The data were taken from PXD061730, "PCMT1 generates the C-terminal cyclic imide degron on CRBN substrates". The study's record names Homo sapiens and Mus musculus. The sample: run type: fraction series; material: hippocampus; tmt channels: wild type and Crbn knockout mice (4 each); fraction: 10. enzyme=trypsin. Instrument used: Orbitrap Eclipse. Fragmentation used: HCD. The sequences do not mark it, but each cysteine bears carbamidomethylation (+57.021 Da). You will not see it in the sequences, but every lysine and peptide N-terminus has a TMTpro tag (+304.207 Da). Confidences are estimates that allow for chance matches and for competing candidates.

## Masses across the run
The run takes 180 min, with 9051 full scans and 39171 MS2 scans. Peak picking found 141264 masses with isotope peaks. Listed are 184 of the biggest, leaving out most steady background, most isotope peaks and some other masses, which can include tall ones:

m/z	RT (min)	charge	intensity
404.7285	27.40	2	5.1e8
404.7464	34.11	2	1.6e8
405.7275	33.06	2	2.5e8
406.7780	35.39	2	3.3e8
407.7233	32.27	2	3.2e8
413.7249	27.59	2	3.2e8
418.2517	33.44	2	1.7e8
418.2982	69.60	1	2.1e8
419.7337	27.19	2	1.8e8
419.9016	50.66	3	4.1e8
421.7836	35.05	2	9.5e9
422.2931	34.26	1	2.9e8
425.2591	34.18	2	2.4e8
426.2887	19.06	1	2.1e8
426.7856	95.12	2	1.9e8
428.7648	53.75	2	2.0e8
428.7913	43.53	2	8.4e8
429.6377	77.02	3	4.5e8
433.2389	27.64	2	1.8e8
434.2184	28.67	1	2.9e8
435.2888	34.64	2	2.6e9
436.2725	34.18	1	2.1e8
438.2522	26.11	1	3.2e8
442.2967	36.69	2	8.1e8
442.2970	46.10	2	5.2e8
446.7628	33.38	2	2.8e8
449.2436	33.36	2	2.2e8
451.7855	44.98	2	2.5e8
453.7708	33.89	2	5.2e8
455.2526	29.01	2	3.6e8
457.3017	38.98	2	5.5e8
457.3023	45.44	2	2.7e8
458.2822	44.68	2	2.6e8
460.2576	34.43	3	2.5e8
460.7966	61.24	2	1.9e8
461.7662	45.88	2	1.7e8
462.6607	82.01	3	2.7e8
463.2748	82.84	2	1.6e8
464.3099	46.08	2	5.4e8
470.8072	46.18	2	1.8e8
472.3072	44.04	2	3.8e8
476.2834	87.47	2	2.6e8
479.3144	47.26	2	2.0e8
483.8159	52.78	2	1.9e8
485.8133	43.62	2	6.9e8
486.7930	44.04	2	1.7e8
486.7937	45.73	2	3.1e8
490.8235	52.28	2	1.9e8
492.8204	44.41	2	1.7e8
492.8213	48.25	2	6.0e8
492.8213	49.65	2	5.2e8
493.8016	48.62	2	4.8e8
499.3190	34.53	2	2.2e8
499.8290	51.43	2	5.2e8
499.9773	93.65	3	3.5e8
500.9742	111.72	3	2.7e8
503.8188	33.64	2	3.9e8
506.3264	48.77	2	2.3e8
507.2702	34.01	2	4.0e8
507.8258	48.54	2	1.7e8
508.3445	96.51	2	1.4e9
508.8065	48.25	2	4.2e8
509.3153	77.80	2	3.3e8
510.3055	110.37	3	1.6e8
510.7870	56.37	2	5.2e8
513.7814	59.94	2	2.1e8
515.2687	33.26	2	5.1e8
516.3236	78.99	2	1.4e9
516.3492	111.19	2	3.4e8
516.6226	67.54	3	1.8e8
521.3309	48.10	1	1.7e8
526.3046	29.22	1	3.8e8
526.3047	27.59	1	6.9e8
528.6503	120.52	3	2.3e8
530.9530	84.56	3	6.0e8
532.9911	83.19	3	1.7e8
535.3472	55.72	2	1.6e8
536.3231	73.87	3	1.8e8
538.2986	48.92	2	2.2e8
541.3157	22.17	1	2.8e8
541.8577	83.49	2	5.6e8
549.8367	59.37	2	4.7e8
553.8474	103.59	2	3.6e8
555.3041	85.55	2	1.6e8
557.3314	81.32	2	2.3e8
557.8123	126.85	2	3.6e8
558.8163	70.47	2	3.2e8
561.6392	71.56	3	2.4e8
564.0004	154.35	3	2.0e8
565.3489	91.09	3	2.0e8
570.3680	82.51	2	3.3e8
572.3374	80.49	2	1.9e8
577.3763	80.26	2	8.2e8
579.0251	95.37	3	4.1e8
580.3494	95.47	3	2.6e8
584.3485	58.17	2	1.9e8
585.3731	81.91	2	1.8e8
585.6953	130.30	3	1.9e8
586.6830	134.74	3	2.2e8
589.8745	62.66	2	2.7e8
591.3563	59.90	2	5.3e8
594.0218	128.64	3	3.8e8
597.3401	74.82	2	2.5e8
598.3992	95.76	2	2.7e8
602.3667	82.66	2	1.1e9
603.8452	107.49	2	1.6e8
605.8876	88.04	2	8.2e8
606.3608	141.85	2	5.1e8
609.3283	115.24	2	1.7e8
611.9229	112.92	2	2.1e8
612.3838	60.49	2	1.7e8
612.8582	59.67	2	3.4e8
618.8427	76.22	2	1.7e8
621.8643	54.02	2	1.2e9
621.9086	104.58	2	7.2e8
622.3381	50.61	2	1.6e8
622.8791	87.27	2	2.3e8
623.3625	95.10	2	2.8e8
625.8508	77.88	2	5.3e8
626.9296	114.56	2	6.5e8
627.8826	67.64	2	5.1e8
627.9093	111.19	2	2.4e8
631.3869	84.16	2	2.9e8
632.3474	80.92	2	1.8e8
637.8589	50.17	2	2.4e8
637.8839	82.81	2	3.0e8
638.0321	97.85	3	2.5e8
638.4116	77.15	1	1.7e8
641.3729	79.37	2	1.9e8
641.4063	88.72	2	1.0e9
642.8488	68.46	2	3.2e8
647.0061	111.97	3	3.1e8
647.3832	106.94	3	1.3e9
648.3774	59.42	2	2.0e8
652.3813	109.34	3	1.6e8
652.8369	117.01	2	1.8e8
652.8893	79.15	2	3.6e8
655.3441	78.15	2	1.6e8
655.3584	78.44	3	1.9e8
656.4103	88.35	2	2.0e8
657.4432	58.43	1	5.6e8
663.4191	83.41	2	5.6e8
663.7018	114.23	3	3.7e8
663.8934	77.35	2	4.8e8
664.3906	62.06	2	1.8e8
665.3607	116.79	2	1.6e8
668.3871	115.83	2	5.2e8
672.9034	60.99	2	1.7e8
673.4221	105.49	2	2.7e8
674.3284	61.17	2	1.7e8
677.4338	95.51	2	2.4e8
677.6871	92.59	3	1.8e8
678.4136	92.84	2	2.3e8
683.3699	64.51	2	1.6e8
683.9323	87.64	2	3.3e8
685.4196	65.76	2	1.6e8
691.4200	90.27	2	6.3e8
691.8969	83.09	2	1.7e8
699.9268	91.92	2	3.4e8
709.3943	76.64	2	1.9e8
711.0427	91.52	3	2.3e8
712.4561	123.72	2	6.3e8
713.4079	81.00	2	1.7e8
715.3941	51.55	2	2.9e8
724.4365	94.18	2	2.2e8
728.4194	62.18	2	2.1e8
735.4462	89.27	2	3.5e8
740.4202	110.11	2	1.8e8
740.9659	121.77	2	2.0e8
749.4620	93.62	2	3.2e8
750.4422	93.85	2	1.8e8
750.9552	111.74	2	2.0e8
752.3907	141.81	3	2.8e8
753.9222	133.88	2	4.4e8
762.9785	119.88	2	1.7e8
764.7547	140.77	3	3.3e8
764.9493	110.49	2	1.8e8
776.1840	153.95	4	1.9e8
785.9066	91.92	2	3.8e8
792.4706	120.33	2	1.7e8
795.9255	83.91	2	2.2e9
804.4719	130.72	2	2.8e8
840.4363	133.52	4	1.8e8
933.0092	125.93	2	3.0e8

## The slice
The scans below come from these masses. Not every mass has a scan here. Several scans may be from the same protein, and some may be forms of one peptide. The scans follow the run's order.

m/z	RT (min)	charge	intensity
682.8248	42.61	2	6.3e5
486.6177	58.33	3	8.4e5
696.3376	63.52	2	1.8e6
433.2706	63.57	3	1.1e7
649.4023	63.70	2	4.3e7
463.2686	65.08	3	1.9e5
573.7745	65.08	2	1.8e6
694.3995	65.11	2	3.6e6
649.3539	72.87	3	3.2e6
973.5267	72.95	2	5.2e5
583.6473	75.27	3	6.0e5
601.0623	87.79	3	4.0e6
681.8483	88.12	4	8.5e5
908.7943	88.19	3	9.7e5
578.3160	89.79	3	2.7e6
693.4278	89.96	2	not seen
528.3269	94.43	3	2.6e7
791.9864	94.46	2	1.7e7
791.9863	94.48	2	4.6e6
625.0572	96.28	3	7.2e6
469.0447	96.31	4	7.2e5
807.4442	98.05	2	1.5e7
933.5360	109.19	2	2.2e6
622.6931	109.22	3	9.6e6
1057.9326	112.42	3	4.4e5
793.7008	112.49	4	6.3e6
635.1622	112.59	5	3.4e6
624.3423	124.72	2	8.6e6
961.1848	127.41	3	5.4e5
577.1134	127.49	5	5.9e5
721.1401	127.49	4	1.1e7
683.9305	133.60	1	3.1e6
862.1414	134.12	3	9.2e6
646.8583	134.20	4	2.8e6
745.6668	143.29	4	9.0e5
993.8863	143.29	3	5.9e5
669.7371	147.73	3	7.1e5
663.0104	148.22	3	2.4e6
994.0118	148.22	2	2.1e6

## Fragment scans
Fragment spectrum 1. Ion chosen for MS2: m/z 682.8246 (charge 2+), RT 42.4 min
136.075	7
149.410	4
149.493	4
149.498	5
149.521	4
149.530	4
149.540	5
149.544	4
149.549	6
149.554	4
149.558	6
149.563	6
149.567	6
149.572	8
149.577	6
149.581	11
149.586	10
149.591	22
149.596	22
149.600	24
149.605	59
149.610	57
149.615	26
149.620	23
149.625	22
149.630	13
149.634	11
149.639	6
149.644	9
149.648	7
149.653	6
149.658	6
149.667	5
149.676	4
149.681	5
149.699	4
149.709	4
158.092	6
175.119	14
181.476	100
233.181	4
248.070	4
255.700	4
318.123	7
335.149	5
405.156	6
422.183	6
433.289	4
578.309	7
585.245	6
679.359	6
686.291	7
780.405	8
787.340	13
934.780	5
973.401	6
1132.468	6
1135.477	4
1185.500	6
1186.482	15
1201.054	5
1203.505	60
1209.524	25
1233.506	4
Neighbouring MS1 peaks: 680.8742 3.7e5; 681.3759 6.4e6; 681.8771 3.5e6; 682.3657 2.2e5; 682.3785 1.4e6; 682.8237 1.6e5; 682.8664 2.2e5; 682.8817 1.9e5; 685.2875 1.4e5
Matched peaks: y1 +R at 175.119, y2 +C at 335.149, y3 +S at 422.183, y4 +Y at 585.245, y5 +T at 686.291, y6 +T at 787.340, y8 +GE at 973.401, b3 +SGE at 578.309, b4 +T at 679.359, b5 +T at 780.405, y1-NH3 at 158.092, y2-NH3 at 318.123, y3-NH3 at 405.156, imm. Y at 136.075
Plausible peptides:
- SGETTYSCR [good]
From: E3 ubiquitin-protein ligase UBR1 (Ubr1, O70481)

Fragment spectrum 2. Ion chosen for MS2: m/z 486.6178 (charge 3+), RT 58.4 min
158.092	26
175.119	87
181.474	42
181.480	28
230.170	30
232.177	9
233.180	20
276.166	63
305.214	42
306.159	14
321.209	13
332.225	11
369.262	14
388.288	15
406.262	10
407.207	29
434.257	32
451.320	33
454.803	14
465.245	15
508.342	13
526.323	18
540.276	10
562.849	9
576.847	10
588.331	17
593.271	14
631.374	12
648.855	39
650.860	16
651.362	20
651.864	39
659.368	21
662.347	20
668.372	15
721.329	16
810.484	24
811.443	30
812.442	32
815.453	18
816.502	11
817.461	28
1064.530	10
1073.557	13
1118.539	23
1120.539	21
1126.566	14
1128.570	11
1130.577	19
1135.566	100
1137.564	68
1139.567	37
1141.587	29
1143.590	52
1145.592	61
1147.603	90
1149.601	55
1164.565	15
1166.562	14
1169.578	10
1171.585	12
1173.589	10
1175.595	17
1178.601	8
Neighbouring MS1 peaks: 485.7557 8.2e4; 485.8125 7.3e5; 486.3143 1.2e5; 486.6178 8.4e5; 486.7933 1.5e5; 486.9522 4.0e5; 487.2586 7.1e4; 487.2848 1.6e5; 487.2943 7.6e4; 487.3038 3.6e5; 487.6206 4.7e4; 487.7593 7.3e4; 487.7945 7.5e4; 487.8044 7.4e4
Matched peaks: y1 +R at 175.119, y2 +M at 306.159, y3 +T at 407.207, y5 +GE at 593.271, y6 +Q at 721.329, b1²⁺ +K at 369.262, b4²⁺ +QGE at 526.323, b5²⁺ +T at 576.847, y1-NH3 at 158.092, whole tag at 305.214
Plausible peptides:
- KQGETMR [good]
From: Catenin alpha-2 (Ctnna2, Q61301)

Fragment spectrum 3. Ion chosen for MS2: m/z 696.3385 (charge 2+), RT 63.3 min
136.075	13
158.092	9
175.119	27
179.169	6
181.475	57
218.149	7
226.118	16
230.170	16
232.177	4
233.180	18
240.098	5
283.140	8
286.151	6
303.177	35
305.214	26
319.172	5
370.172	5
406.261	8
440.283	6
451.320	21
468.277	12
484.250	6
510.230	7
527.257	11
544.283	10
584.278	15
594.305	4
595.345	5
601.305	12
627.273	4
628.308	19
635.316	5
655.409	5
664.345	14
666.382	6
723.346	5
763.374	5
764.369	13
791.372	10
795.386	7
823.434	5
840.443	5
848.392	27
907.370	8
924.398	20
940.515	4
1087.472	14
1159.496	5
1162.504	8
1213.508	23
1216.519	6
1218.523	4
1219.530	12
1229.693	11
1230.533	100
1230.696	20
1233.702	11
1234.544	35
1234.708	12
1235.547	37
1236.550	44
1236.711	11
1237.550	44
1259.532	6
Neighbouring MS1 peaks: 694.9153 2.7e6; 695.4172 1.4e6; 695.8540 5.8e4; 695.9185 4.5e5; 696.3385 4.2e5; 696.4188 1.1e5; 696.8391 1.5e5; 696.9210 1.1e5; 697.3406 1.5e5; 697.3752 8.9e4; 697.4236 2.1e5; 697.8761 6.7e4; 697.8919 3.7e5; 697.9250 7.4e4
Matched peaks: y1 +R at 175.119, y3 +GS at 319.172, y5 +PQ at 544.283, y6 +G at 601.305, y7 +Y at 764.369, y8 +C at 924.398, b1 +Y at 468.277, b2 +C at 628.308, b3 +Y at 791.372, b4 +G at 848.392, y1-NH3 at 158.092, y5-NH3 at 527.257, y6-NH3 at 584.278, y8-NH3 at 907.370, a1 at 440.283, a3 at 763.374, GPQ internal at 283.140, PQGS internal at 370.172, imm. Y at 136.075, whole tag at 305.214
Plausible peptides:
- YCYGPQGSR [firm]
From: a variant or close relative of Peptidyl-prolyl cis-trans isomerase FKBP8 (Fkbp8, O35465)

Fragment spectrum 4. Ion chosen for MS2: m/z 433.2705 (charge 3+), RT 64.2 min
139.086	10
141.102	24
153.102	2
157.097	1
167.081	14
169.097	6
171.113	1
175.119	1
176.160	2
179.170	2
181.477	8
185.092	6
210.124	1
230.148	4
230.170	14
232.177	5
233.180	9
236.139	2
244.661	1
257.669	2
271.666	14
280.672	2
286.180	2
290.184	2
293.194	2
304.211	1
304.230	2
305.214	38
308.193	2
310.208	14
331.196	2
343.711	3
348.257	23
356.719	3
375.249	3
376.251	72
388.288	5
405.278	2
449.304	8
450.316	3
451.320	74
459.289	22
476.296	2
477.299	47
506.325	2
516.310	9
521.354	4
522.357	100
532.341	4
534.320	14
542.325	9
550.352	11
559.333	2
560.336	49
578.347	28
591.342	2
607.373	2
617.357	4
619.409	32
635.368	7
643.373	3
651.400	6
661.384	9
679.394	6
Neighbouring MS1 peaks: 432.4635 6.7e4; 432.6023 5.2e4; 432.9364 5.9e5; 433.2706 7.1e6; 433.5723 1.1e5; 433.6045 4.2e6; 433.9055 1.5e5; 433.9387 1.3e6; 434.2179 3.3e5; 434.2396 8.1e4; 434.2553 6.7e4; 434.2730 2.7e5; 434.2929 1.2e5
Matched peaks: y1 +K at 451.320, y2 +A at 522.357, y3 +P at 619.409, y3²⁺ at 310.208, b1 +A at 376.251, b2 +T at 477.299, b3 +T at 578.347, b4 +T at 679.394, b2-H2O at 459.289, b3-H2O at 560.336, b4-H2O at 661.384, a1 at 348.257, a2 at 449.304, a3 at 550.352, a4 at 651.400, PA-CO internal at 141.102, PA internal at 169.097, whole tag at 305.214
Plausible peptides:
- ATTTPAK [good]
From: Nucleolin (Ncl, P09405)

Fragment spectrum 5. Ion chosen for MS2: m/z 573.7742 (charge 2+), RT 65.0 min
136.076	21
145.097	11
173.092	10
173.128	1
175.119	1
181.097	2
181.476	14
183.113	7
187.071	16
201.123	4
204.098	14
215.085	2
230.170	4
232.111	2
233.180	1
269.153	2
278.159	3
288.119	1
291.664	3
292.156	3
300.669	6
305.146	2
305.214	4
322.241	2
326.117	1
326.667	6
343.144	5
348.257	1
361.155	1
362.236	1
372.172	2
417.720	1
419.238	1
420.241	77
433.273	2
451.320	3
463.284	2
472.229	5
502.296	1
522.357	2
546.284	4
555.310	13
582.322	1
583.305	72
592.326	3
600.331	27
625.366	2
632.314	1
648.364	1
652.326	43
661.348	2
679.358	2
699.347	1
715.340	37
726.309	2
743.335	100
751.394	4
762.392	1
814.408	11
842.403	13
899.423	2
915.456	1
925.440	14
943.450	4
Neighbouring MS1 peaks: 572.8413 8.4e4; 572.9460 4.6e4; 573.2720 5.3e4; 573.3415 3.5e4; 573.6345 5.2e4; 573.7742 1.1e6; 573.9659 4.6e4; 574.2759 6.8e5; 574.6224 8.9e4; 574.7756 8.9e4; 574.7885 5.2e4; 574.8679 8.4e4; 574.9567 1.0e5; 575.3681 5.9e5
Matched peaks: y2 +AN at 204.098, y3 +T at 305.146, b1 +D at 420.241, b2 +Y at 583.305, b3 +C at 743.335, b4 +V at 842.403, b5 +T at 943.450, y2-NH3 at 187.071, y3-NH3 at 288.119, b5-H2O at 925.440, a2 at 555.310, a3 at 715.340, a4 at 814.408, a5 at 915.456, TA-CO internal at 145.097, TA internal at 173.092, VT-CO internal at 173.128, VT-H2O internal at 183.113, VT internal at 201.123, CVT-H2O internal at 343.144, CVT internal at 361.155, imm. Y at 136.076, whole tag at 305.214
Plausible peptides:
- DYCVTAN [good]
From: L-lactate dehydrogenase A chain (Ldha, P06151)

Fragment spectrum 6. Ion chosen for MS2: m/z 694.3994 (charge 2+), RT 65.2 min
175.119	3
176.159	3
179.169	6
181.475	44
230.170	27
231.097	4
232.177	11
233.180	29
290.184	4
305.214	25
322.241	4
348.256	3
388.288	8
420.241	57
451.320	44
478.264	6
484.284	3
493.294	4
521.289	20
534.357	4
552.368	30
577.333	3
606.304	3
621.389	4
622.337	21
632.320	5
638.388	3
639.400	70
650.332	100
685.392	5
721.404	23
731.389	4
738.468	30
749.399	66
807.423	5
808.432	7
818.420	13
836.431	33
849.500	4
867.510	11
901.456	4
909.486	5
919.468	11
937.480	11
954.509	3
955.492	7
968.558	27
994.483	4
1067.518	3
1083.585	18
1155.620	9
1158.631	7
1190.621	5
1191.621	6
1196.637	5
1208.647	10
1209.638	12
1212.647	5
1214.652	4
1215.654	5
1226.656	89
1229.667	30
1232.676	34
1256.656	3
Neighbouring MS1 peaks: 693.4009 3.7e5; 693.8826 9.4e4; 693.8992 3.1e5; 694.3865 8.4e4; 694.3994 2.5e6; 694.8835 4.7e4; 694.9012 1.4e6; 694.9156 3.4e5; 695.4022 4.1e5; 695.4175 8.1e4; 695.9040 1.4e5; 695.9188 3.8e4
Matched peaks: y1 +K at 451.320, y2 +T at 552.368, y3 +S at 639.400, y4 +V at 738.468, y5 +E at 867.510, y6 +T at 968.558, b1 +D at 420.241, b2 +T at 521.289, b3 +E at 650.332, b4 +V at 749.399, b5 +S at 836.431, b6 +T at 937.480, y2-H2O at 534.357, y3-H2O at 621.389, y5-H2O at 849.500, b3-H2O at 632.320, b4-H2O at 731.389, b5-H2O at 818.420, b6-H2O at 919.468, a2 at 493.294, a3 at 622.337, a4 at 721.404, a5 at 808.432, a6 at 909.486, p-H2O²⁺ at 685.392, TE internal at 231.097, whole tag at 305.214
Plausible peptides:
- DTEVSTK [firm]
From: Reticulon-1 (Rtn1, Q8K0T0)

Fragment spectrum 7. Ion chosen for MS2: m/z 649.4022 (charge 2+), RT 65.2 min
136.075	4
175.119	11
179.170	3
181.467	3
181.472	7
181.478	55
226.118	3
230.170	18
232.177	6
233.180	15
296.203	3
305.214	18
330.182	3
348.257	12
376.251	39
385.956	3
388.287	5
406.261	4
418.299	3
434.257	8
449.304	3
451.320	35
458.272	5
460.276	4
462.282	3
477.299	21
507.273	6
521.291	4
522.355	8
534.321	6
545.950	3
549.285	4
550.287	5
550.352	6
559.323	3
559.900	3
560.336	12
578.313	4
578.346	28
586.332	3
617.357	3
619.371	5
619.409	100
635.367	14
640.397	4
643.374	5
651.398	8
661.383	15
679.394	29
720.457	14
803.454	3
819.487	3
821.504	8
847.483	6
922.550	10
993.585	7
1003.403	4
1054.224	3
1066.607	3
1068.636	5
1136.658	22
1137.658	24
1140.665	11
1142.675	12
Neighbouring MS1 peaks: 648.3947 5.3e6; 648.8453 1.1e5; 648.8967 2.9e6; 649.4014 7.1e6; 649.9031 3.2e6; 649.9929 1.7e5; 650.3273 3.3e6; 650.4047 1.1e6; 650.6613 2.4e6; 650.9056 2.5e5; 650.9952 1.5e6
Same neutral mass as scan 4, in a different charge state. Recurring here: that scan's b1, b2, b3, b4, y1, y2 and y3.
Matched peaks: y1 +K at 451.320, y2 +A at 522.355, y3 +P at 619.409, y4 +T at 720.457, y5 +T at 821.504, y6 +T at 922.550, b1 +A at 376.251, b2 +T at 477.299, b3 +T at 578.346, b4 +T at 679.394, b6 +PA at 847.483, b3-H2O at 560.336, b4-H2O at 661.383, a1 at 348.257, a2 at 449.304, a3 at 550.352, a4 at 651.398, a6 at 819.487, p-H2O²⁺ at 640.397, whole tag at 305.214
Plausible peptides:
- ATTTPAK [firm]
From: Nucleolin (Ncl, P09405)

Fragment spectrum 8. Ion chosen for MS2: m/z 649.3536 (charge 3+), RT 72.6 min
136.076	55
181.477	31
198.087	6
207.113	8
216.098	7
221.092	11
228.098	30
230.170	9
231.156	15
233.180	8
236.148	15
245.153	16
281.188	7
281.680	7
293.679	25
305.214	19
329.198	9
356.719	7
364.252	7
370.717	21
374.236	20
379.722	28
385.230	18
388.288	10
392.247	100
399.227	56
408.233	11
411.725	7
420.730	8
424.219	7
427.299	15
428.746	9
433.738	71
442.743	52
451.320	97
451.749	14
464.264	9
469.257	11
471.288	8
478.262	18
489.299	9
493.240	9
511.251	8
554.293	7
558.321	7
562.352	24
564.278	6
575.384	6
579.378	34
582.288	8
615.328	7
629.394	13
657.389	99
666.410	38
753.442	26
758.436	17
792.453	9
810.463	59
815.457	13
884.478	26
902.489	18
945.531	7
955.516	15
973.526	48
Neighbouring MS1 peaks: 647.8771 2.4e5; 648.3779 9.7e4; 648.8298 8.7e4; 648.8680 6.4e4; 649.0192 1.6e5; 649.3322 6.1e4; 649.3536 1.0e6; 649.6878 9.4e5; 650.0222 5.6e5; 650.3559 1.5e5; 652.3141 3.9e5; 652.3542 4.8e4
Matched peaks: y1 +K at 451.320, y2 +Q at 579.378, y3 +S at 666.410, y4 +S at 753.442, y5 +G at 810.463, b1 +S at 392.247, b2 +P at 489.299, b4 +PA at 657.389, b5 +T at 758.436, b6 +G at 815.457, b7 +S at 902.489, b8 +A at 973.526, y2-NH3 at 562.352, y2-NH3²⁺ at 281.680, y5-H2O at 792.453, y6-H2O²⁺ at 478.262, b2-H2O at 471.288, b7-H2O at 884.478, b8-H2O at 955.516, a1 at 364.252, a4 at 629.394, a8 at 945.531, SQ-H2O internal at 198.087, SQ internal at 216.098, YG internal at 221.092, PPATG internal at 424.219, PPATGS internal at 511.251, imm. Y at 136.076, whole tag at 305.214
Plausible peptides:
- SPPATGSAYGSSQK [firm]
From: Thyroid hormone receptor-associated protein 3 (Thrap3, Q569Z6)

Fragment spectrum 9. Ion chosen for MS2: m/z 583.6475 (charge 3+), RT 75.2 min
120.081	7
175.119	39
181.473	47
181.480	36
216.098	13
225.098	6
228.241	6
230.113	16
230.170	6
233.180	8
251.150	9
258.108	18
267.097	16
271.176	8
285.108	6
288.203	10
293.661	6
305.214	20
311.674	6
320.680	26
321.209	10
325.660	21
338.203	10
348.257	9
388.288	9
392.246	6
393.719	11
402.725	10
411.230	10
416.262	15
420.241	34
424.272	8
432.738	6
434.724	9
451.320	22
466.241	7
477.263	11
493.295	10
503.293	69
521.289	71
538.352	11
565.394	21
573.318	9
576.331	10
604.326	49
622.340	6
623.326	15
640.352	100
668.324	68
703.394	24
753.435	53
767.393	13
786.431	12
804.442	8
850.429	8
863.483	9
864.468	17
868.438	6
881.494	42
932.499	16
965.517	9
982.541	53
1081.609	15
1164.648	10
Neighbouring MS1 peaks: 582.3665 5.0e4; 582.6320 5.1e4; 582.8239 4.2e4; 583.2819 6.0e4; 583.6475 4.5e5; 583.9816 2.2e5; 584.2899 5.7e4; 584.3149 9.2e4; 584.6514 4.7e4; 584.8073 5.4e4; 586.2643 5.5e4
Matched peaks: y1 +R at 175.119, y2 +I at 288.203, y3 +Q at 416.262, y4 +S at 503.293, y5 +H at 640.352, y5²⁺ at 320.680, y6 +L at 753.435, y7 +Q at 881.494, y8 +T at 982.541, y9 +V at 1081.609, b1 +D at 420.241, b2 +T at 521.289, b3 +M(+15.99) at 668.324, b4 +V at 767.393, b5 +T at 868.438, y2-NH3 at 271.176, y5-H2O at 622.340, y5-NH3 at 623.326, y5-H2O²⁺ at 311.674, y7-H2O at 863.483, y7-NH3 at 864.468, y7-NH3²⁺ at 432.738, y8-NH3 at 965.517, y10-CH4SO at 1164.648, b3-CH4SO at 604.326, b4-CH4SO at 703.394, b5-CH4SO at 804.442, b5-H2O at 850.429, b6-CH4SO at 932.499, a1 at 392.246, a2 at 493.295, SQ internal at 216.098, HS internal at 225.098, TQ internal at 230.113, LH internal at 251.150, QLHS internal at 466.241, whole tag at 305.214
Plausible peptides:
- DTM(+15.99)VTQLHSQIR [firm]
From: Hamartin (Tsc1, Q9EP53)

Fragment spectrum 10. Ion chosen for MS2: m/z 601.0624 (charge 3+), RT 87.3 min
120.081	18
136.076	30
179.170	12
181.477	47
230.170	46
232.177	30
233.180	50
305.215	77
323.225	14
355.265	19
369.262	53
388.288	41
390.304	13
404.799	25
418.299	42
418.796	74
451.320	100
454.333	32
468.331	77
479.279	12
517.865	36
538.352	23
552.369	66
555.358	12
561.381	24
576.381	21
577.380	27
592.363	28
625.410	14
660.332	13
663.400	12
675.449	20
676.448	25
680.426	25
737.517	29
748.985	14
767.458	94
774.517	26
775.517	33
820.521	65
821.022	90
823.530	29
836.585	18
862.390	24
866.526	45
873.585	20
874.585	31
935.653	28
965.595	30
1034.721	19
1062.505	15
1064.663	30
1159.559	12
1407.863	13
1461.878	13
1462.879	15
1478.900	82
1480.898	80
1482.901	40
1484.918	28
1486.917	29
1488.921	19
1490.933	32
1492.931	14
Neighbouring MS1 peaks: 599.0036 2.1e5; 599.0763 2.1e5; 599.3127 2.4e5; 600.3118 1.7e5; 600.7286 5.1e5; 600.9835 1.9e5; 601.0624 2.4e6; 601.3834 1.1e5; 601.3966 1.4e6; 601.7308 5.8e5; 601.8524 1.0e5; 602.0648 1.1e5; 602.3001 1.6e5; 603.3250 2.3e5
Matched peaks: y1 +K at 451.320, y2 +T at 552.369, y3 +Q at 680.426, y4 +S at 767.458, y5 +V at 866.526, y6 +V at 965.595, y7 +V at 1064.663, b1 +K at 737.517, b1²⁺ at 369.262, b2 +V at 836.585, b2²⁺ at 418.796, b3 +V at 935.653, b3²⁺ at 468.331, b4 +V at 1034.721, b4²⁺ at 517.865, b5²⁺ +S at 561.381, b6²⁺ +Q at 625.410, y3-NH3 at 663.400, whole tag at 305.215
Plausible peptides:
- KVVVSQTK [firm]
From: Nucleolin (Ncl, P09405)

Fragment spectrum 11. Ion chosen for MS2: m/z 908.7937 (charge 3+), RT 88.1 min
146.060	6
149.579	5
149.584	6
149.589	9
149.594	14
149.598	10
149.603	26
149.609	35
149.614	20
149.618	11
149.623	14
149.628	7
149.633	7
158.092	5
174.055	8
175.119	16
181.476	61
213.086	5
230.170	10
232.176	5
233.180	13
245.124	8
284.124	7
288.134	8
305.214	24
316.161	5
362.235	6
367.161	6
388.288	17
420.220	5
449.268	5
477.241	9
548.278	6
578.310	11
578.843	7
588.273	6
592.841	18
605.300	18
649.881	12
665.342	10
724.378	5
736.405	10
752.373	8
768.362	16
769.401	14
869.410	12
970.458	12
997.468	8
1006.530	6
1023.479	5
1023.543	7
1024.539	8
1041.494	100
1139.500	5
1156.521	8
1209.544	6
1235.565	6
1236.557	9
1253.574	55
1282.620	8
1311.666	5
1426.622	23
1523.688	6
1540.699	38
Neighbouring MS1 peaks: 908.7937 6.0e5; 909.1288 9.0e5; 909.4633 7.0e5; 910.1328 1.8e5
Matched peaks: y1 +R at 175.119, y4 +SAS at 420.220, y5 +G at 477.241, y6 +A at 548.278, y7 +G at 605.300, y8 +Y at 768.362, y9 +T at 869.410, y10 +T at 970.458, y11 +A at 1041.494, y12 +D at 1156.521, y13 +P at 1253.574, y15 +PW(+3.99) at 1540.699, b1 +G at 362.235, b2 +S at 449.268, b3 +E at 578.310, b4 +S at 665.342, b5 +S at 752.373, b6²⁺ +K at 592.841, b8²⁺ +PW(+3.99) at 736.405, y1-NH3 at 158.092, y2-NH3 at 245.124, y3-NH3 at 316.161, y7-NH3 at 588.273, y11-H2O at 1023.479, y12-NH3 at 1139.500, y13-H2O at 1235.565, y13-NH3 at 1236.557, y14-NH3 at 1426.622, a5 at 724.378, PD internal at 213.086, PDA internal at 284.124, PW(+3.99) internal at 288.134, whole tag at 305.214
Plausible peptides:
- GSESSKPW(+3.99)PDATTYGAGSASR [good]
From: Thyroid hormone receptor-associated protein 3 (Thrap3, Q569Z6)

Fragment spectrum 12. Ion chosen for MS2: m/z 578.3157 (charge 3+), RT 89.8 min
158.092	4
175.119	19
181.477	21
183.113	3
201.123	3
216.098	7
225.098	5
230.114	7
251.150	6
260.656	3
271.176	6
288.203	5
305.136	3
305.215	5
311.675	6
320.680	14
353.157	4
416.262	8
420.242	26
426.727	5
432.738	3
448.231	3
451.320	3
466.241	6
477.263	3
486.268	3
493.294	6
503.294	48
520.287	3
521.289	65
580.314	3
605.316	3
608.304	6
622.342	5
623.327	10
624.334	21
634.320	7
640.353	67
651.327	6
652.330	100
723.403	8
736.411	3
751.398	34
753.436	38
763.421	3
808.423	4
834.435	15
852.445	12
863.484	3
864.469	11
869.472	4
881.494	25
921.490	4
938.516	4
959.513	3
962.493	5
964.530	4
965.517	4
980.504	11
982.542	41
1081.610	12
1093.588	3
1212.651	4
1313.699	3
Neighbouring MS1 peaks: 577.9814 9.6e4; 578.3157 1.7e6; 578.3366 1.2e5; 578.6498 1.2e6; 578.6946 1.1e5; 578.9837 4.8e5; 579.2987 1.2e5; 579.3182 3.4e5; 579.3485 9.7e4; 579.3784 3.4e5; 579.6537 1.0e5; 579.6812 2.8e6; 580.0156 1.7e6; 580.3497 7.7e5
Against scan 9, the neutral mass is about 16.00 Da lighter. Recurring here: that scan's y3, y4, y5, y5²⁺, y6, y7, y8 and y9. Shifted by that mass: scan 9's b3 to 652.330, b4 to 751.398, b5 to 852.445.
Matched peaks: y1 +R at 175.119, y2 +I at 288.203, y3 +Q at 416.262, y4 +S at 503.294, y5 +H at 640.353, y5²⁺ at 320.680, y6 +L at 753.436, y7 +Q at 881.494, y8 +T at 982.542, y9 +V at 1081.610, y10 +M at 1212.651, y11 +T at 1313.699, b1 +D at 420.242, b2 +T at 521.289, b3 +M at 652.330, b4 +V at 751.398, b5 +T at 852.445, b6 +Q at 980.504, b7 +L at 1093.588, y1-NH3 at 158.092, y2-NH3 at 271.176, y4-NH3 at 486.268, y5-H2O at 622.342, y5-NH3 at 623.327, y5-H2O²⁺ at 311.675, y6-NH3 at 736.411, y7-H2O at 863.484, y7-NH3 at 864.469, y7-NH3²⁺ at 432.738, y8-H2O at 964.530, y8-NH3 at 965.517, b3-H2O at 634.320, b5-H2O at 834.435, b6-H2O at 962.493, a2 at 493.294, a3 at 624.334, a4 at 723.403, VT-H2O internal at 183.113, VT internal at 201.123, SQ internal at 216.098, HS internal at 225.098, TQ internal at 230.114, LH internal at 251.150, HSQ internal at 353.157, QLHS internal at 466.241, whole tag at 305.215
Plausible peptides:
- DTMVTQLHSQIR [firm]
From: Hamartin (Tsc1, Q9EP53)

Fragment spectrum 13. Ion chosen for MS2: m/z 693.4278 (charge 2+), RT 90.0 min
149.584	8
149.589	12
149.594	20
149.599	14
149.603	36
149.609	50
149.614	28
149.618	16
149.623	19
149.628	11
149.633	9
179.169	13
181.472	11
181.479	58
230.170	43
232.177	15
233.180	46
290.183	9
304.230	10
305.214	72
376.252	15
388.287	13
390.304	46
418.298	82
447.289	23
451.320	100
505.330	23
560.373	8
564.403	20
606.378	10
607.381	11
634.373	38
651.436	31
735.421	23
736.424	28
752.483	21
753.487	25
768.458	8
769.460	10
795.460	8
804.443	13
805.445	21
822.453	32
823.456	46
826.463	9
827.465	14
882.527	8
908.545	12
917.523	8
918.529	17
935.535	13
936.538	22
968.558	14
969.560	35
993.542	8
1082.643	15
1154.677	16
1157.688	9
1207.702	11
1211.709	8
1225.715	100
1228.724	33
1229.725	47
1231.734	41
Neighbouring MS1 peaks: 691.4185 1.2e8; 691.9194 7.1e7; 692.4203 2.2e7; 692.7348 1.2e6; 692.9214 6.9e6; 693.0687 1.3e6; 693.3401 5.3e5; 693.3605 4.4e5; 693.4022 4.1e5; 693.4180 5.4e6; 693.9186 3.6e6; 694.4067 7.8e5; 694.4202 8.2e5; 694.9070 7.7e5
Matched peaks: y1 +K at 451.320, y2 +I at 564.403, y3 +S at 651.436, y4 +T at 752.483, y6 +SE at 968.558, b1 +L at 418.298, b2 +S at 505.330, b3 +E at 634.373, b4 +T at 735.421, b5 +S at 822.453, b6 +I at 935.535, b5-H2O at 804.443, b6-H2O at 917.523, a1 at 390.304, a3 at 606.378, whole tag at 305.214
Plausible peptides:
- LSETSIK [firm]
From: LIM domain and actin-binding protein 1 (Lima1, Q9ERG0)

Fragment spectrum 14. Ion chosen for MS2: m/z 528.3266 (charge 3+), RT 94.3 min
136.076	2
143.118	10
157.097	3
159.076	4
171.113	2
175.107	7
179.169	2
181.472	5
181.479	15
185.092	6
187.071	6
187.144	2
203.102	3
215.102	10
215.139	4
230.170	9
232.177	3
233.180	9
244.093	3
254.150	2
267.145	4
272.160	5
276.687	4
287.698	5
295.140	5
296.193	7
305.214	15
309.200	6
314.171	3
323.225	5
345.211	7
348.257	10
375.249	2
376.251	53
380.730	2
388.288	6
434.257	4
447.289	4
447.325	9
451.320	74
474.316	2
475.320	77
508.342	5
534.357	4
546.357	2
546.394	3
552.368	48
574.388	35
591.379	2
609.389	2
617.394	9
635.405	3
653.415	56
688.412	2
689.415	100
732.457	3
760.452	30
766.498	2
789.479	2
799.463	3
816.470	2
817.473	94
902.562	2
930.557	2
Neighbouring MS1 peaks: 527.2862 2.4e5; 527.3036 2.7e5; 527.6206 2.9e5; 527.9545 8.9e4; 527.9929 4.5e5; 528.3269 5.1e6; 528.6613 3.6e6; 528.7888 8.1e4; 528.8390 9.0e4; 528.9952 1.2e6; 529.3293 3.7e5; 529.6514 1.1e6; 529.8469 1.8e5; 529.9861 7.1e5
Matched peaks: y1 +K at 451.320, y2 +T at 552.368, y2²⁺ at 276.687, y3 +T at 653.415, y4 +I at 766.498, b1 +A at 376.251, b2 +V at 475.320, b3 +V at 574.388, b4 +D at 689.415, b5 +A at 760.452, b6 +G at 817.473, b7 +I at 930.557, y2-H2O at 534.357, y3-H2O at 635.405, b6-H2O at 799.463, a1 at 348.257, a2 at 447.325, a3 at 546.394, a5 at 732.457, a6 at 789.479, a7 at 902.562, GI-CO internal at 143.118, DA-CO internal at 159.076, GI internal at 171.113, TT-CO internal at 175.107, TT-H2O internal at 185.092, DA internal at 187.071, IT-CO internal at 187.144, TT internal at 203.102, VD internal at 215.102, IT internal at 215.139, DAG internal at 244.093, GIT-H2O internal at 254.150, GIT internal at 272.160, VVD internal at 314.171, whole tag at 305.214
Plausible peptides:
- AVVDAGITTK [firm]
From: Protein PALS2 (Pals2, Q9JLB0)

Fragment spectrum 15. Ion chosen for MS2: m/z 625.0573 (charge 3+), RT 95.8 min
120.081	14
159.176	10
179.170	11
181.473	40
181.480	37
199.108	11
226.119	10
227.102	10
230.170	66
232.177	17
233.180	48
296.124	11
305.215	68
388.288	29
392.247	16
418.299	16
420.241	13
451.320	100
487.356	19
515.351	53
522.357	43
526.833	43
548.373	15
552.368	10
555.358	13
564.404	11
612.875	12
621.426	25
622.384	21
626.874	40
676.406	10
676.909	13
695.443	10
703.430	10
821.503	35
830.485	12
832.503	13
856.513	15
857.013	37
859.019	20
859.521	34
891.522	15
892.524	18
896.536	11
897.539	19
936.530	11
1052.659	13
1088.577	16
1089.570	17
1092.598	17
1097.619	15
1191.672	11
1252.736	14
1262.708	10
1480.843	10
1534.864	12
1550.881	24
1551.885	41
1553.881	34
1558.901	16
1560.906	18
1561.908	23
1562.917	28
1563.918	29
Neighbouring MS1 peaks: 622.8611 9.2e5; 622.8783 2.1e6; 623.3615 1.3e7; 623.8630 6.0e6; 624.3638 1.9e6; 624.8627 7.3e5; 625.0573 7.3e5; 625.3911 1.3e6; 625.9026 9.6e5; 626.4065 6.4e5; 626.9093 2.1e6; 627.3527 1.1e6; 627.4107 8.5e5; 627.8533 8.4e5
Matched peaks: y1 +K at 451.320, y2 +A at 522.357, y3 +V at 621.426, y5 +AE at 821.503, y6 +D at 936.530, b1 +S at 392.247, b4 +KLD at 1052.659, b4²⁺ at 526.833, b6 +AE at 1252.736, b6²⁺ at 626.874, b7²⁺ +V at 676.406, whole tag at 305.215, b7²⁺+i at 676.909
Plausible peptides:
- SKLDAEVAK [firm]
From: Catenin alpha-2 (Ctnna2, Q61301)

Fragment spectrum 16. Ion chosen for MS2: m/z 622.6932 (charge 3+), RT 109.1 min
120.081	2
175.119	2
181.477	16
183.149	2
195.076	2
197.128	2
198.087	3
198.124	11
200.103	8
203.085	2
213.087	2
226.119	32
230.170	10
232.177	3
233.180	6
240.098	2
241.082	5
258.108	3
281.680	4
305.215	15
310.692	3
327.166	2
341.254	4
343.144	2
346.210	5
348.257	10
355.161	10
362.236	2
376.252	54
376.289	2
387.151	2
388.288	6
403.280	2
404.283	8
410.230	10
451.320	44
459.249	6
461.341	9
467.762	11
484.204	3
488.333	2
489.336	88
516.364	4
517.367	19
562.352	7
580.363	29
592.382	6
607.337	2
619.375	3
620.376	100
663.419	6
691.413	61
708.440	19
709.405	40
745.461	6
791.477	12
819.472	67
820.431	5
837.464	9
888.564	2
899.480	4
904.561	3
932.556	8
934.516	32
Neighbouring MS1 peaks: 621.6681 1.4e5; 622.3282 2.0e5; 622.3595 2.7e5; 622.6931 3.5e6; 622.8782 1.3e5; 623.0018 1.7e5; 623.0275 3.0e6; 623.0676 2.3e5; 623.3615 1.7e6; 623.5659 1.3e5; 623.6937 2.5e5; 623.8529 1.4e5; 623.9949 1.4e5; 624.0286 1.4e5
Matched peaks: y1 +K at 451.320, y2 +E at 580.363, y3 +E at 709.405, y4 +Q at 837.464, y5 +P at 934.516, y5²⁺ at 467.762, b1 +A at 376.252, b2 +I at 489.336, b3 +M at 620.376, b4 +A at 691.413, b5 +Q at 819.472, b6 +L at 932.556, y2-H2O at 562.352, y2-H2O²⁺ at 281.680, y4-NH3 at 820.431, y4-H2O²⁺ at 410.230, y5-NH3²⁺ at 459.249, a1 at 348.257, a2 at 461.341, a3 at 592.382, a4 at 663.419, a5 at 791.477, a6 at 904.561, PQ-CO internal at 198.124, AQ internal at 200.103, MA internal at 203.085, PQ internal at 226.119, QE-H2O internal at 240.098, QE internal at 258.108, PQE internal at 355.161, QEE internal at 387.151, PQEE internal at 484.204, whole tag at 305.215
Plausible peptides:
- AIMAQLPQEEK [firm]
From: Catenin alpha-2 (Ctnna2, Q61301)

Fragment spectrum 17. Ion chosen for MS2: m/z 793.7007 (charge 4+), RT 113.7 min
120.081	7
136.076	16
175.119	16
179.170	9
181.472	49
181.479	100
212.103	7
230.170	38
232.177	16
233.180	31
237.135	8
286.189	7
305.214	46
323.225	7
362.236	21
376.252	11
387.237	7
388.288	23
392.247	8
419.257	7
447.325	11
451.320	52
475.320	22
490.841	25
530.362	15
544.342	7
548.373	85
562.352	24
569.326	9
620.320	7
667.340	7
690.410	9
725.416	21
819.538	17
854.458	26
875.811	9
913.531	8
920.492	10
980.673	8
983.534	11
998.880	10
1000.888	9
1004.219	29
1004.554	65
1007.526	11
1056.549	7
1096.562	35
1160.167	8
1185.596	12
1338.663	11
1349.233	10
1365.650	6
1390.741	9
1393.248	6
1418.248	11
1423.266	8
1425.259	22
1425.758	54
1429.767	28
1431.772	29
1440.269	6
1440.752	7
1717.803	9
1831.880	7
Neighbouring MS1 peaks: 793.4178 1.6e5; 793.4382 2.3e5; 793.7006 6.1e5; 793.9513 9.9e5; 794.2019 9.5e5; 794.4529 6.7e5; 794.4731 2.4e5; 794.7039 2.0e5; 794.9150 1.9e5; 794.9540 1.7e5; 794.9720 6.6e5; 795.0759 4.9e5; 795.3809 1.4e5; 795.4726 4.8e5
Matched peaks: y1 +K at 451.320, y2 +P at 548.373, y3 +K at 980.673, y3²⁺ at 490.841, y19²⁺ at 1349.233, b1 +G at 362.236, b2 +L at 475.320, b3 +S at 562.352, b4 +Y at 725.416, b5 +E at 854.458, b7 +TT at 1056.549, b8 +E at 1185.596, b18²⁺ at 1096.562, y2-H2O at 530.362, b3-H2O at 544.342, a2 at 447.325, imm. Y at 136.076, whole tag at 305.214
Plausible peptides:
- GLSYETTESPRPVGQVADKPK [firm]
From: Reticulon-1 (Rtn1, Q8K0T0)

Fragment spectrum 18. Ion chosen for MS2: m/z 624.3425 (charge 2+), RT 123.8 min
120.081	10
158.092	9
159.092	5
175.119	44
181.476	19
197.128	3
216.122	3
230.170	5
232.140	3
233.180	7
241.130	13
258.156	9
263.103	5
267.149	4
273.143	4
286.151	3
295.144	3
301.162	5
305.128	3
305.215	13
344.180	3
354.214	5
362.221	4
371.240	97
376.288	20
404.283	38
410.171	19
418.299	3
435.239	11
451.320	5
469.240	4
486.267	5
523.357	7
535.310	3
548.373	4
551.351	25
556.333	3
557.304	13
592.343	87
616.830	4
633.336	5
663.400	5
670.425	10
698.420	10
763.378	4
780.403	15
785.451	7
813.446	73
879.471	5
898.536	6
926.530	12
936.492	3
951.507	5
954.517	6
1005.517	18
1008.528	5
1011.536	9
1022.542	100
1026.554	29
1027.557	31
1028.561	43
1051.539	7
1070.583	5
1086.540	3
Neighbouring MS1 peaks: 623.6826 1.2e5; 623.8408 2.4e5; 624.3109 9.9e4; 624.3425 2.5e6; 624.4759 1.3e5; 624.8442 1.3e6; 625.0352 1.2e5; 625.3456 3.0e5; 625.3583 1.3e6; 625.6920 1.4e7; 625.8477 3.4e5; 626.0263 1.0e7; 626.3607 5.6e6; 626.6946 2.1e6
Matched peaks: y1 +R at 175.119, y3 +LM(+15.99) at 435.239, b1 +V at 404.283, b2 +F at 551.351, b3 +F at 698.420, b4 +D at 813.446, b5 +L at 926.530, y1-NH3 at 158.092, y2-CH4SO at 258.156, y2-NH3 at 305.128, y3-CH4SO at 371.240, y4-CH4SO at 486.267, y5-CH4SO at 633.336, y6-CH4SO at 780.403, a1 at 376.288, a2 at 523.357, a3 at 670.425, a4 at 785.451, a5 at 898.536, p-CH4SO²⁺ at 592.343, FFD internal at 410.171, imm. F at 120.081, whole tag at 305.215
Plausible peptides:
- VFFDLM(+15.99)R [firm]
From: Ras-related protein Ral-A (Rala, P63321) (or a close relative)

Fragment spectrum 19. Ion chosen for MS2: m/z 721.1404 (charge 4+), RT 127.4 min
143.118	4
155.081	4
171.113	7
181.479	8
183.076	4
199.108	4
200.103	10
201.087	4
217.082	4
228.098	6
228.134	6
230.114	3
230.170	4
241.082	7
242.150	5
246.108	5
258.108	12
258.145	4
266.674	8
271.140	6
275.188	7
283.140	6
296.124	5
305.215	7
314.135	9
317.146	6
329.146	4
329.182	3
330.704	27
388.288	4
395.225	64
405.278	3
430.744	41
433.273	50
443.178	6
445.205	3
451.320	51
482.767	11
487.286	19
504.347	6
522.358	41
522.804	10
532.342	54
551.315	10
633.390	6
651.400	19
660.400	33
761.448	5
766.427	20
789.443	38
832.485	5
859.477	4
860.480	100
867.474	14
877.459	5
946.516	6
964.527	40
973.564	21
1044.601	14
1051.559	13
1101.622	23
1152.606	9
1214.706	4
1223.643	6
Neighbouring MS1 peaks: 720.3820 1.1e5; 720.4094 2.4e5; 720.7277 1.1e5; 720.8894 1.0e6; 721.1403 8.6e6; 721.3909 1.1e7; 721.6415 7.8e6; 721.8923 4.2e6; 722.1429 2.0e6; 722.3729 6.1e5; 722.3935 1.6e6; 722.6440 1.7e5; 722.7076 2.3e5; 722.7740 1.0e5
Matched peaks: y1 +K at 451.320, y2 +A at 522.358, y3 +E at 651.400, y4 +D at 766.427, y5 +T at 867.474, y6 +P at 964.527, y6²⁺ at 482.767, y7 +S at 1051.559, y8 +T at 1152.606, y9 +A at 1223.643, b1 +Q at 433.273, b2 +V at 532.342, b3 +Q at 660.400, b4 +E at 789.443, b5 +A at 860.480, b6 +I at 973.564, b7 +A at 1044.601, b8 +G at 1101.622, b9 +I at 1214.706, y3-H2O at 633.390, y6-H2O at 946.516, a1 at 405.278, a2 at 504.347, a4 at 761.448, a5 at 832.485, GI-CO internal at 143.118, GI internal at 171.113, EA-H2O internal at 183.076, PT internal at 199.108, AQ internal at 200.103, EA internal at 201.087, TD internal at 217.082, SSA-H2O internal at 228.098, VQ internal at 228.134, SAA internal at 230.114, IAG internal at 242.150, SSA internal at 246.108, QE internal at 258.108, GIS internal at 258.145, AAQ internal at 271.140, PTD-H2O internal at 296.124, PTD internal at 314.135, SSAA internal at 317.146, QEA internal at 329.146, AGIS internal at 329.182, PTDE internal at 443.178, whole tag at 305.215
Plausible peptides:
- QVQEAIAGISSAAQATSPTDEAK [firm]
From: Catenin alpha-2 (Ctnna2, Q61301)

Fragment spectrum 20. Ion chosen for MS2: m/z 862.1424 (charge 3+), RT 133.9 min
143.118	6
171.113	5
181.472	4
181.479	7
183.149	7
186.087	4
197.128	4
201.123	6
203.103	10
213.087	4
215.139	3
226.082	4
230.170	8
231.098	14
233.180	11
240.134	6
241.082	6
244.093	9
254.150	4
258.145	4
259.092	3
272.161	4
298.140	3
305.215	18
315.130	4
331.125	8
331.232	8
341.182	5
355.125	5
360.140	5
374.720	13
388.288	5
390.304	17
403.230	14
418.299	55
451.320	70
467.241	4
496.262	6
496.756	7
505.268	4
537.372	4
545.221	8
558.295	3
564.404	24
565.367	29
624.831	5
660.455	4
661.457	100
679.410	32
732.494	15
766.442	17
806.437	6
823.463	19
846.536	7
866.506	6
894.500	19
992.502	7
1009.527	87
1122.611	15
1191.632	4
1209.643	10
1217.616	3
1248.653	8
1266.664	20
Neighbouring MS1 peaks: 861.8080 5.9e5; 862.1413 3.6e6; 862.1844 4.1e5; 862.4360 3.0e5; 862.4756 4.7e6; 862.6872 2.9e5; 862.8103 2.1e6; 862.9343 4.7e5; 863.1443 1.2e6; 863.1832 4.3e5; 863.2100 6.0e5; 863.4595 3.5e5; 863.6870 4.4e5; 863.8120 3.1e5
Matched peaks: y1 +K at 451.320, y2 +L at 564.404, y3 +P at 661.457, y3²⁺ at 331.232, y4 +A at 732.494, y5 +N at 846.536, b1 +I at 418.299, b2 +F at 565.367, b3 +N at 679.410, b4 +S at 766.442, b5 +G at 823.463, b6 +A at 894.500, b7 +D at 1009.527, b8 +L at 1122.611, b9 +S at 1209.643, b10 +G at 1266.664, b5-NH3 at 806.437, b7-NH3 at 992.502, b9-H2O at 1191.632, b10-H2O at 1248.653, a1 at 390.304, a2 at 537.372, a6 at 866.506, GI-CO internal at 143.118, GI internal at 171.113, NA internal at 186.087, IT-H2O internal at 197.128, LS internal at 201.123, TE-CO internal at 203.103, TE-H2O internal at 213.087, IT internal at 215.139, EN-H2O internal at 226.082, TE internal at 231.098, LSG-H2O internal at 240.134, EE-H2O internal at 241.082, EN internal at 244.093, GIT-H2O internal at 254.150, LSG internal at 258.145, EE internal at 259.092, GIT internal at 272.161, ENA internal at 315.130, SGAD internal at 331.125, TEE internal at 360.140, whole tag at 305.215
Plausible peptides:
- IFNSGADLSGITEENAPLK [firm]
From: Alpha-1-antitrypsin 1-5 (Serpina1e, Q00898)

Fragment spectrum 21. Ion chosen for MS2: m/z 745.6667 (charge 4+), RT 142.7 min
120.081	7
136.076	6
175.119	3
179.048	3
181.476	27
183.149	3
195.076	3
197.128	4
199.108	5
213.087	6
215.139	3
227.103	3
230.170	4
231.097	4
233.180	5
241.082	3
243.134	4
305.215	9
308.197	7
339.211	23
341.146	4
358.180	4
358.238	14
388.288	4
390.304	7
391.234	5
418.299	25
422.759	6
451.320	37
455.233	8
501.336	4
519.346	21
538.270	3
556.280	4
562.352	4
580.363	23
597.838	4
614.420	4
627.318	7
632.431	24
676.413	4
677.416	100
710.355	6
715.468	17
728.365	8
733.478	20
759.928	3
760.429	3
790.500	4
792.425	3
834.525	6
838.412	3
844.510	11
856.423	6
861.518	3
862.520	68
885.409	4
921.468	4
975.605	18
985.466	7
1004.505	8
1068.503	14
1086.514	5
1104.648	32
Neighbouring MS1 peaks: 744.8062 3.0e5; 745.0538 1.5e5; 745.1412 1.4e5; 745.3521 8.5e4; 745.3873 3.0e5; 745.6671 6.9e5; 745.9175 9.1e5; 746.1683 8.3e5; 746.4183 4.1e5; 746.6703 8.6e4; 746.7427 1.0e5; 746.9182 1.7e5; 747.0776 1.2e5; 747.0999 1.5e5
Matched peaks: y1 +K at 451.320, y2 +E at 580.363, y3 +P at 677.416, y3²⁺ at 339.211, y4 +I at 790.500, b1 +I at 418.299, b2 +T at 519.346, b3 +L at 632.431, b4 +T at 733.478, b5 +E at 862.520, b6 +I at 975.605, b7 +E at 1104.648, y2-H2O at 562.352, b2-H2O at 501.336, b3-H2O at 614.420, b4-H2O at 715.468, b5-H2O at 844.510, a1 at 390.304, a5 at 834.525, TL-H2O internal at 197.128, EP-CO internal at 199.108, TE-H2O internal at 213.087, TL internal at 215.139, EP internal at 227.103, TE internal at 231.097, EI internal at 243.134, PPL internal at 308.197, PLM(+15.99) internal at 358.180, PPLM(+15.99) internal at 455.233, PPLM(+15.99)T internal at 556.280, PPLM(+15.99)TA internal at 627.318, whole tag at 305.215
Plausible peptides:
- ITLTEIEPPLM(+15.99)TATQETIPEK [firm]
From: Reticulon-1 (Rtn1, Q8K0T0)

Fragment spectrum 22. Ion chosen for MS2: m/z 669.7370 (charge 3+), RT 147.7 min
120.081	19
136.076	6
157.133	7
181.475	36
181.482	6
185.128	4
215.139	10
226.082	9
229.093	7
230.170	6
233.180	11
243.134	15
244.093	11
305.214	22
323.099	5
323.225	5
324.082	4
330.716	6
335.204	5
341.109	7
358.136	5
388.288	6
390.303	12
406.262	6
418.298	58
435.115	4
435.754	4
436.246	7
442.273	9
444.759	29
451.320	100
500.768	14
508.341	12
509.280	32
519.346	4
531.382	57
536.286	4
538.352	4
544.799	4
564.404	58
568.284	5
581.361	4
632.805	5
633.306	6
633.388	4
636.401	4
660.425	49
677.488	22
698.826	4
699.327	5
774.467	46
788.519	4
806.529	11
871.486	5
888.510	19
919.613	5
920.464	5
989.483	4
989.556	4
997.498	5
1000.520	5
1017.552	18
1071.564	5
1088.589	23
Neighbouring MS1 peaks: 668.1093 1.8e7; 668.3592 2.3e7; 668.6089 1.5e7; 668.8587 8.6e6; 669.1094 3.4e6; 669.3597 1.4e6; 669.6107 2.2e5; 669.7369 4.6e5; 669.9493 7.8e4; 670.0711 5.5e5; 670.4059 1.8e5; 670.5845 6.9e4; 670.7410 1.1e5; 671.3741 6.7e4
Matched peaks: y1 +K at 451.320, y2 +L at 564.404, y3 +L at 677.488, y4 +E at 806.529, y5 +L at 919.613, b1 +I at 418.298, b2 +L at 531.382, b3 +E at 660.425, b4 +N at 774.467, b5 +N at 888.510, b6 +E at 1017.552, b7 +A at 1088.589, y4-H2O at 788.519, b5-NH3 at 871.486, b6-NH3 at 1000.520, b7-NH3 at 1071.564, a1 at 390.303, a6 at 989.556, AL-CO internal at 157.133, AL internal at 185.128, LE-CO internal at 215.139, EN-H2O internal at 226.082, NN internal at 229.093, LE internal at 243.134, EN internal at 244.093, ENN internal at 358.136, whole tag at 305.214
Plausible peptides:
- ILENNEALELLK [firm]
From: Beta-enolase (Eno3, P21550)

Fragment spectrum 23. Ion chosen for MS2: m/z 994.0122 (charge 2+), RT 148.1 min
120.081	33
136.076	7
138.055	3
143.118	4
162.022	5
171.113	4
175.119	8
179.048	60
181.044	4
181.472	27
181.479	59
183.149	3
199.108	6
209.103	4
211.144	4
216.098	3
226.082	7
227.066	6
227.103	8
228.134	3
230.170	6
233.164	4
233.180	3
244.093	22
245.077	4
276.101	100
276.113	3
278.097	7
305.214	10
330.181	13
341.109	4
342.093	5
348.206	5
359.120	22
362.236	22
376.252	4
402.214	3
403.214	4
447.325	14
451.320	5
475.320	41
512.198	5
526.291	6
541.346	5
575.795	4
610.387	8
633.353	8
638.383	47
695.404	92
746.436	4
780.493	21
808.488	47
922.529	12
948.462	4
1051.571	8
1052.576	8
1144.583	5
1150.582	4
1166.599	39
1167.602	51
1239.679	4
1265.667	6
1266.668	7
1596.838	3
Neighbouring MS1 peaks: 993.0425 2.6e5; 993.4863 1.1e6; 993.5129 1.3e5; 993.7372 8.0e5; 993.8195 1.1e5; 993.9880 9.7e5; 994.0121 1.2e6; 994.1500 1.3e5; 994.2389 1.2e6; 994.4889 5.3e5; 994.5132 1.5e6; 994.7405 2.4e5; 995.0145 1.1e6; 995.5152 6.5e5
Matched peaks: y1 +C at 179.048, y2 +P at 276.101, b1 +G at 362.236, b2 +L at 475.320, b3 +Y at 638.383, b4 +G at 695.404, b5 +I at 808.488, b6 +N at 922.529, b7 +E at 1051.571, b8 +D at 1166.599, b9 +V at 1265.667, a2 at 447.325, a3 at 610.387, a5 at 780.493, GI-CO internal at 143.118, GI internal at 171.113, NE-CO internal at 216.098, NE-H2O internal at 226.082, ED-H2O internal at 227.066, IN internal at 228.134, NE internal at 244.093, ED internal at 245.077, NED-H2O internal at 341.109, NED internal at 359.120, imm. F at 120.081, imm. Y at 136.076, whole tag at 305.214, b7+i at 1052.576, b8+i at 1167.602, b9+i at 1266.668
Plausible peptides:
- GLYGINEDVFLSVPC [firm]
From: L-lactate dehydrogenase A chain (Ldha, P06151)

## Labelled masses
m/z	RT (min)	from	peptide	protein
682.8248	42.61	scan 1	SGETTYSCR	Ubr1
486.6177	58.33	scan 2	KQGETMR	Ctnna2
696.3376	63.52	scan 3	YCYGPQGSR	a variant or close relative of Fkbp8
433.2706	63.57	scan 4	ATTTPAK	Ncl
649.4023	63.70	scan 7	ATTTPAK	Ncl
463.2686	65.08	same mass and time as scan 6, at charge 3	DTEVSTK	Rtn1
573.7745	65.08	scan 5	DYCVTAN	Ldha
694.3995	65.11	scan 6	DTEVSTK	Rtn1
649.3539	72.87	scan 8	SPPATGSAYGSSQK	Thrap3
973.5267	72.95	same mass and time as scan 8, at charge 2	SPPATGSAYGSSQK	Thrap3
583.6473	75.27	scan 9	DTM(+15.99)VTQLHSQIR	Tsc1
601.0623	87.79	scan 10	KVVVSQTK	Ncl
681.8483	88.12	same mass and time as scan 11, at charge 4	GSESSKPW(+3.99)PDATTYGAGSASR	Thrap3
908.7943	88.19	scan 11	GSESSKPW(+3.99)PDATTYGAGSASR	Thrap3
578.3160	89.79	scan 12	DTMVTQLHSQIR	Tsc1
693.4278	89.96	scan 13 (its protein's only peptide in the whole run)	LSETSIK	Lima1 (rests on one peptide)
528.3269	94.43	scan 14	AVVDAGITTK	Pals2
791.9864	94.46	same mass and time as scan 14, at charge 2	AVVDAGITTK	Pals2
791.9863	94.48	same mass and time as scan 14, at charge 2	AVVDAGITTK	Pals2
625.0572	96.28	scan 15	SKLDAEVAK	Ctnna2
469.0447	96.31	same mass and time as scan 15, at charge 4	SKLDAEVAK	Ctnna2
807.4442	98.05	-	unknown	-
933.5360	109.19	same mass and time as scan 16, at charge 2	AIMAQLPQEEK	Ctnna2
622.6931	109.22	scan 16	AIMAQLPQEEK	Ctnna2
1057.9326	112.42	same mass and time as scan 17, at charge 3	GLSYETTESPRPVGQVADKPK	Rtn1
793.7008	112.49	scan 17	GLSYETTESPRPVGQVADKPK	Rtn1
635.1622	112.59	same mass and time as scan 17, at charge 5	GLSYETTESPRPVGQVADKPK	Rtn1
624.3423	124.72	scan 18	VFFDLM(+15.99)R	Rala (or a close relative)
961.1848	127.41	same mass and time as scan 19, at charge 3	QVQEAIAGISSAAQATSPTDEAK	Ctnna2
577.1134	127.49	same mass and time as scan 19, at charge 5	QVQEAIAGISSAAQATSPTDEAK	Ctnna2
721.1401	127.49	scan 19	QVQEAIAGISSAAQATSPTDEAK	Ctnna2
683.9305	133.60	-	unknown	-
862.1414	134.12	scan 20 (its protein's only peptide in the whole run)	IFNSGADLSGITEENAPLK	Serpina1e (rests on one peptide)
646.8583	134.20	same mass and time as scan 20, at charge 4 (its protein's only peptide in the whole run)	IFNSGADLSGITEENAPLK	Serpina1e (rests on one peptide)
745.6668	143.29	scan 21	ITLTEIEPPLM(+15.99)TATQETIPEK	Rtn1
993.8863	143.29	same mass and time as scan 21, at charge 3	ITLTEIEPPLM(+15.99)TATQETIPEK	Rtn1
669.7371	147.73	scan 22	ILENNEALELLK	Eno3
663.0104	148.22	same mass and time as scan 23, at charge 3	GLYGINEDVFLSVPC	Ldha
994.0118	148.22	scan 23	GLYGINEDVFLSVPC	Ldha

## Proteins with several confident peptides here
- Scans 2, 15, 16 and 19: 4 peptides of Catenin alpha-2 (Ctnna2, Q61301). These scans cover residues 98-104, 246-268, 670-680 and 695-703 of its 953 residues.
- Scans 4, 7 and 10: 2 peptides of Nucleolin (Ncl, P09405). These scans cover residues 56-70 of its 707 residues.
- Scans 5 and 23: 2 peptides of L-lactate dehydrogenase A chain (Ldha, P06151). These scans cover residues 82-88 and 279-293 of its 332 residues.
- Scans 6, 17 and 21: 3 peptides of Reticulon-1 (Rtn1, Q8K0T0). These scans cover residues 226-232, 283-303 and 365-385 of its 780 residues.
- Scans 8 and 11: 2 peptides of Thyroid hormone receptor-associated protein 3 (Thrap3, Q569Z6). These scans cover residues 216-236 and 320-333 of its 951 residues.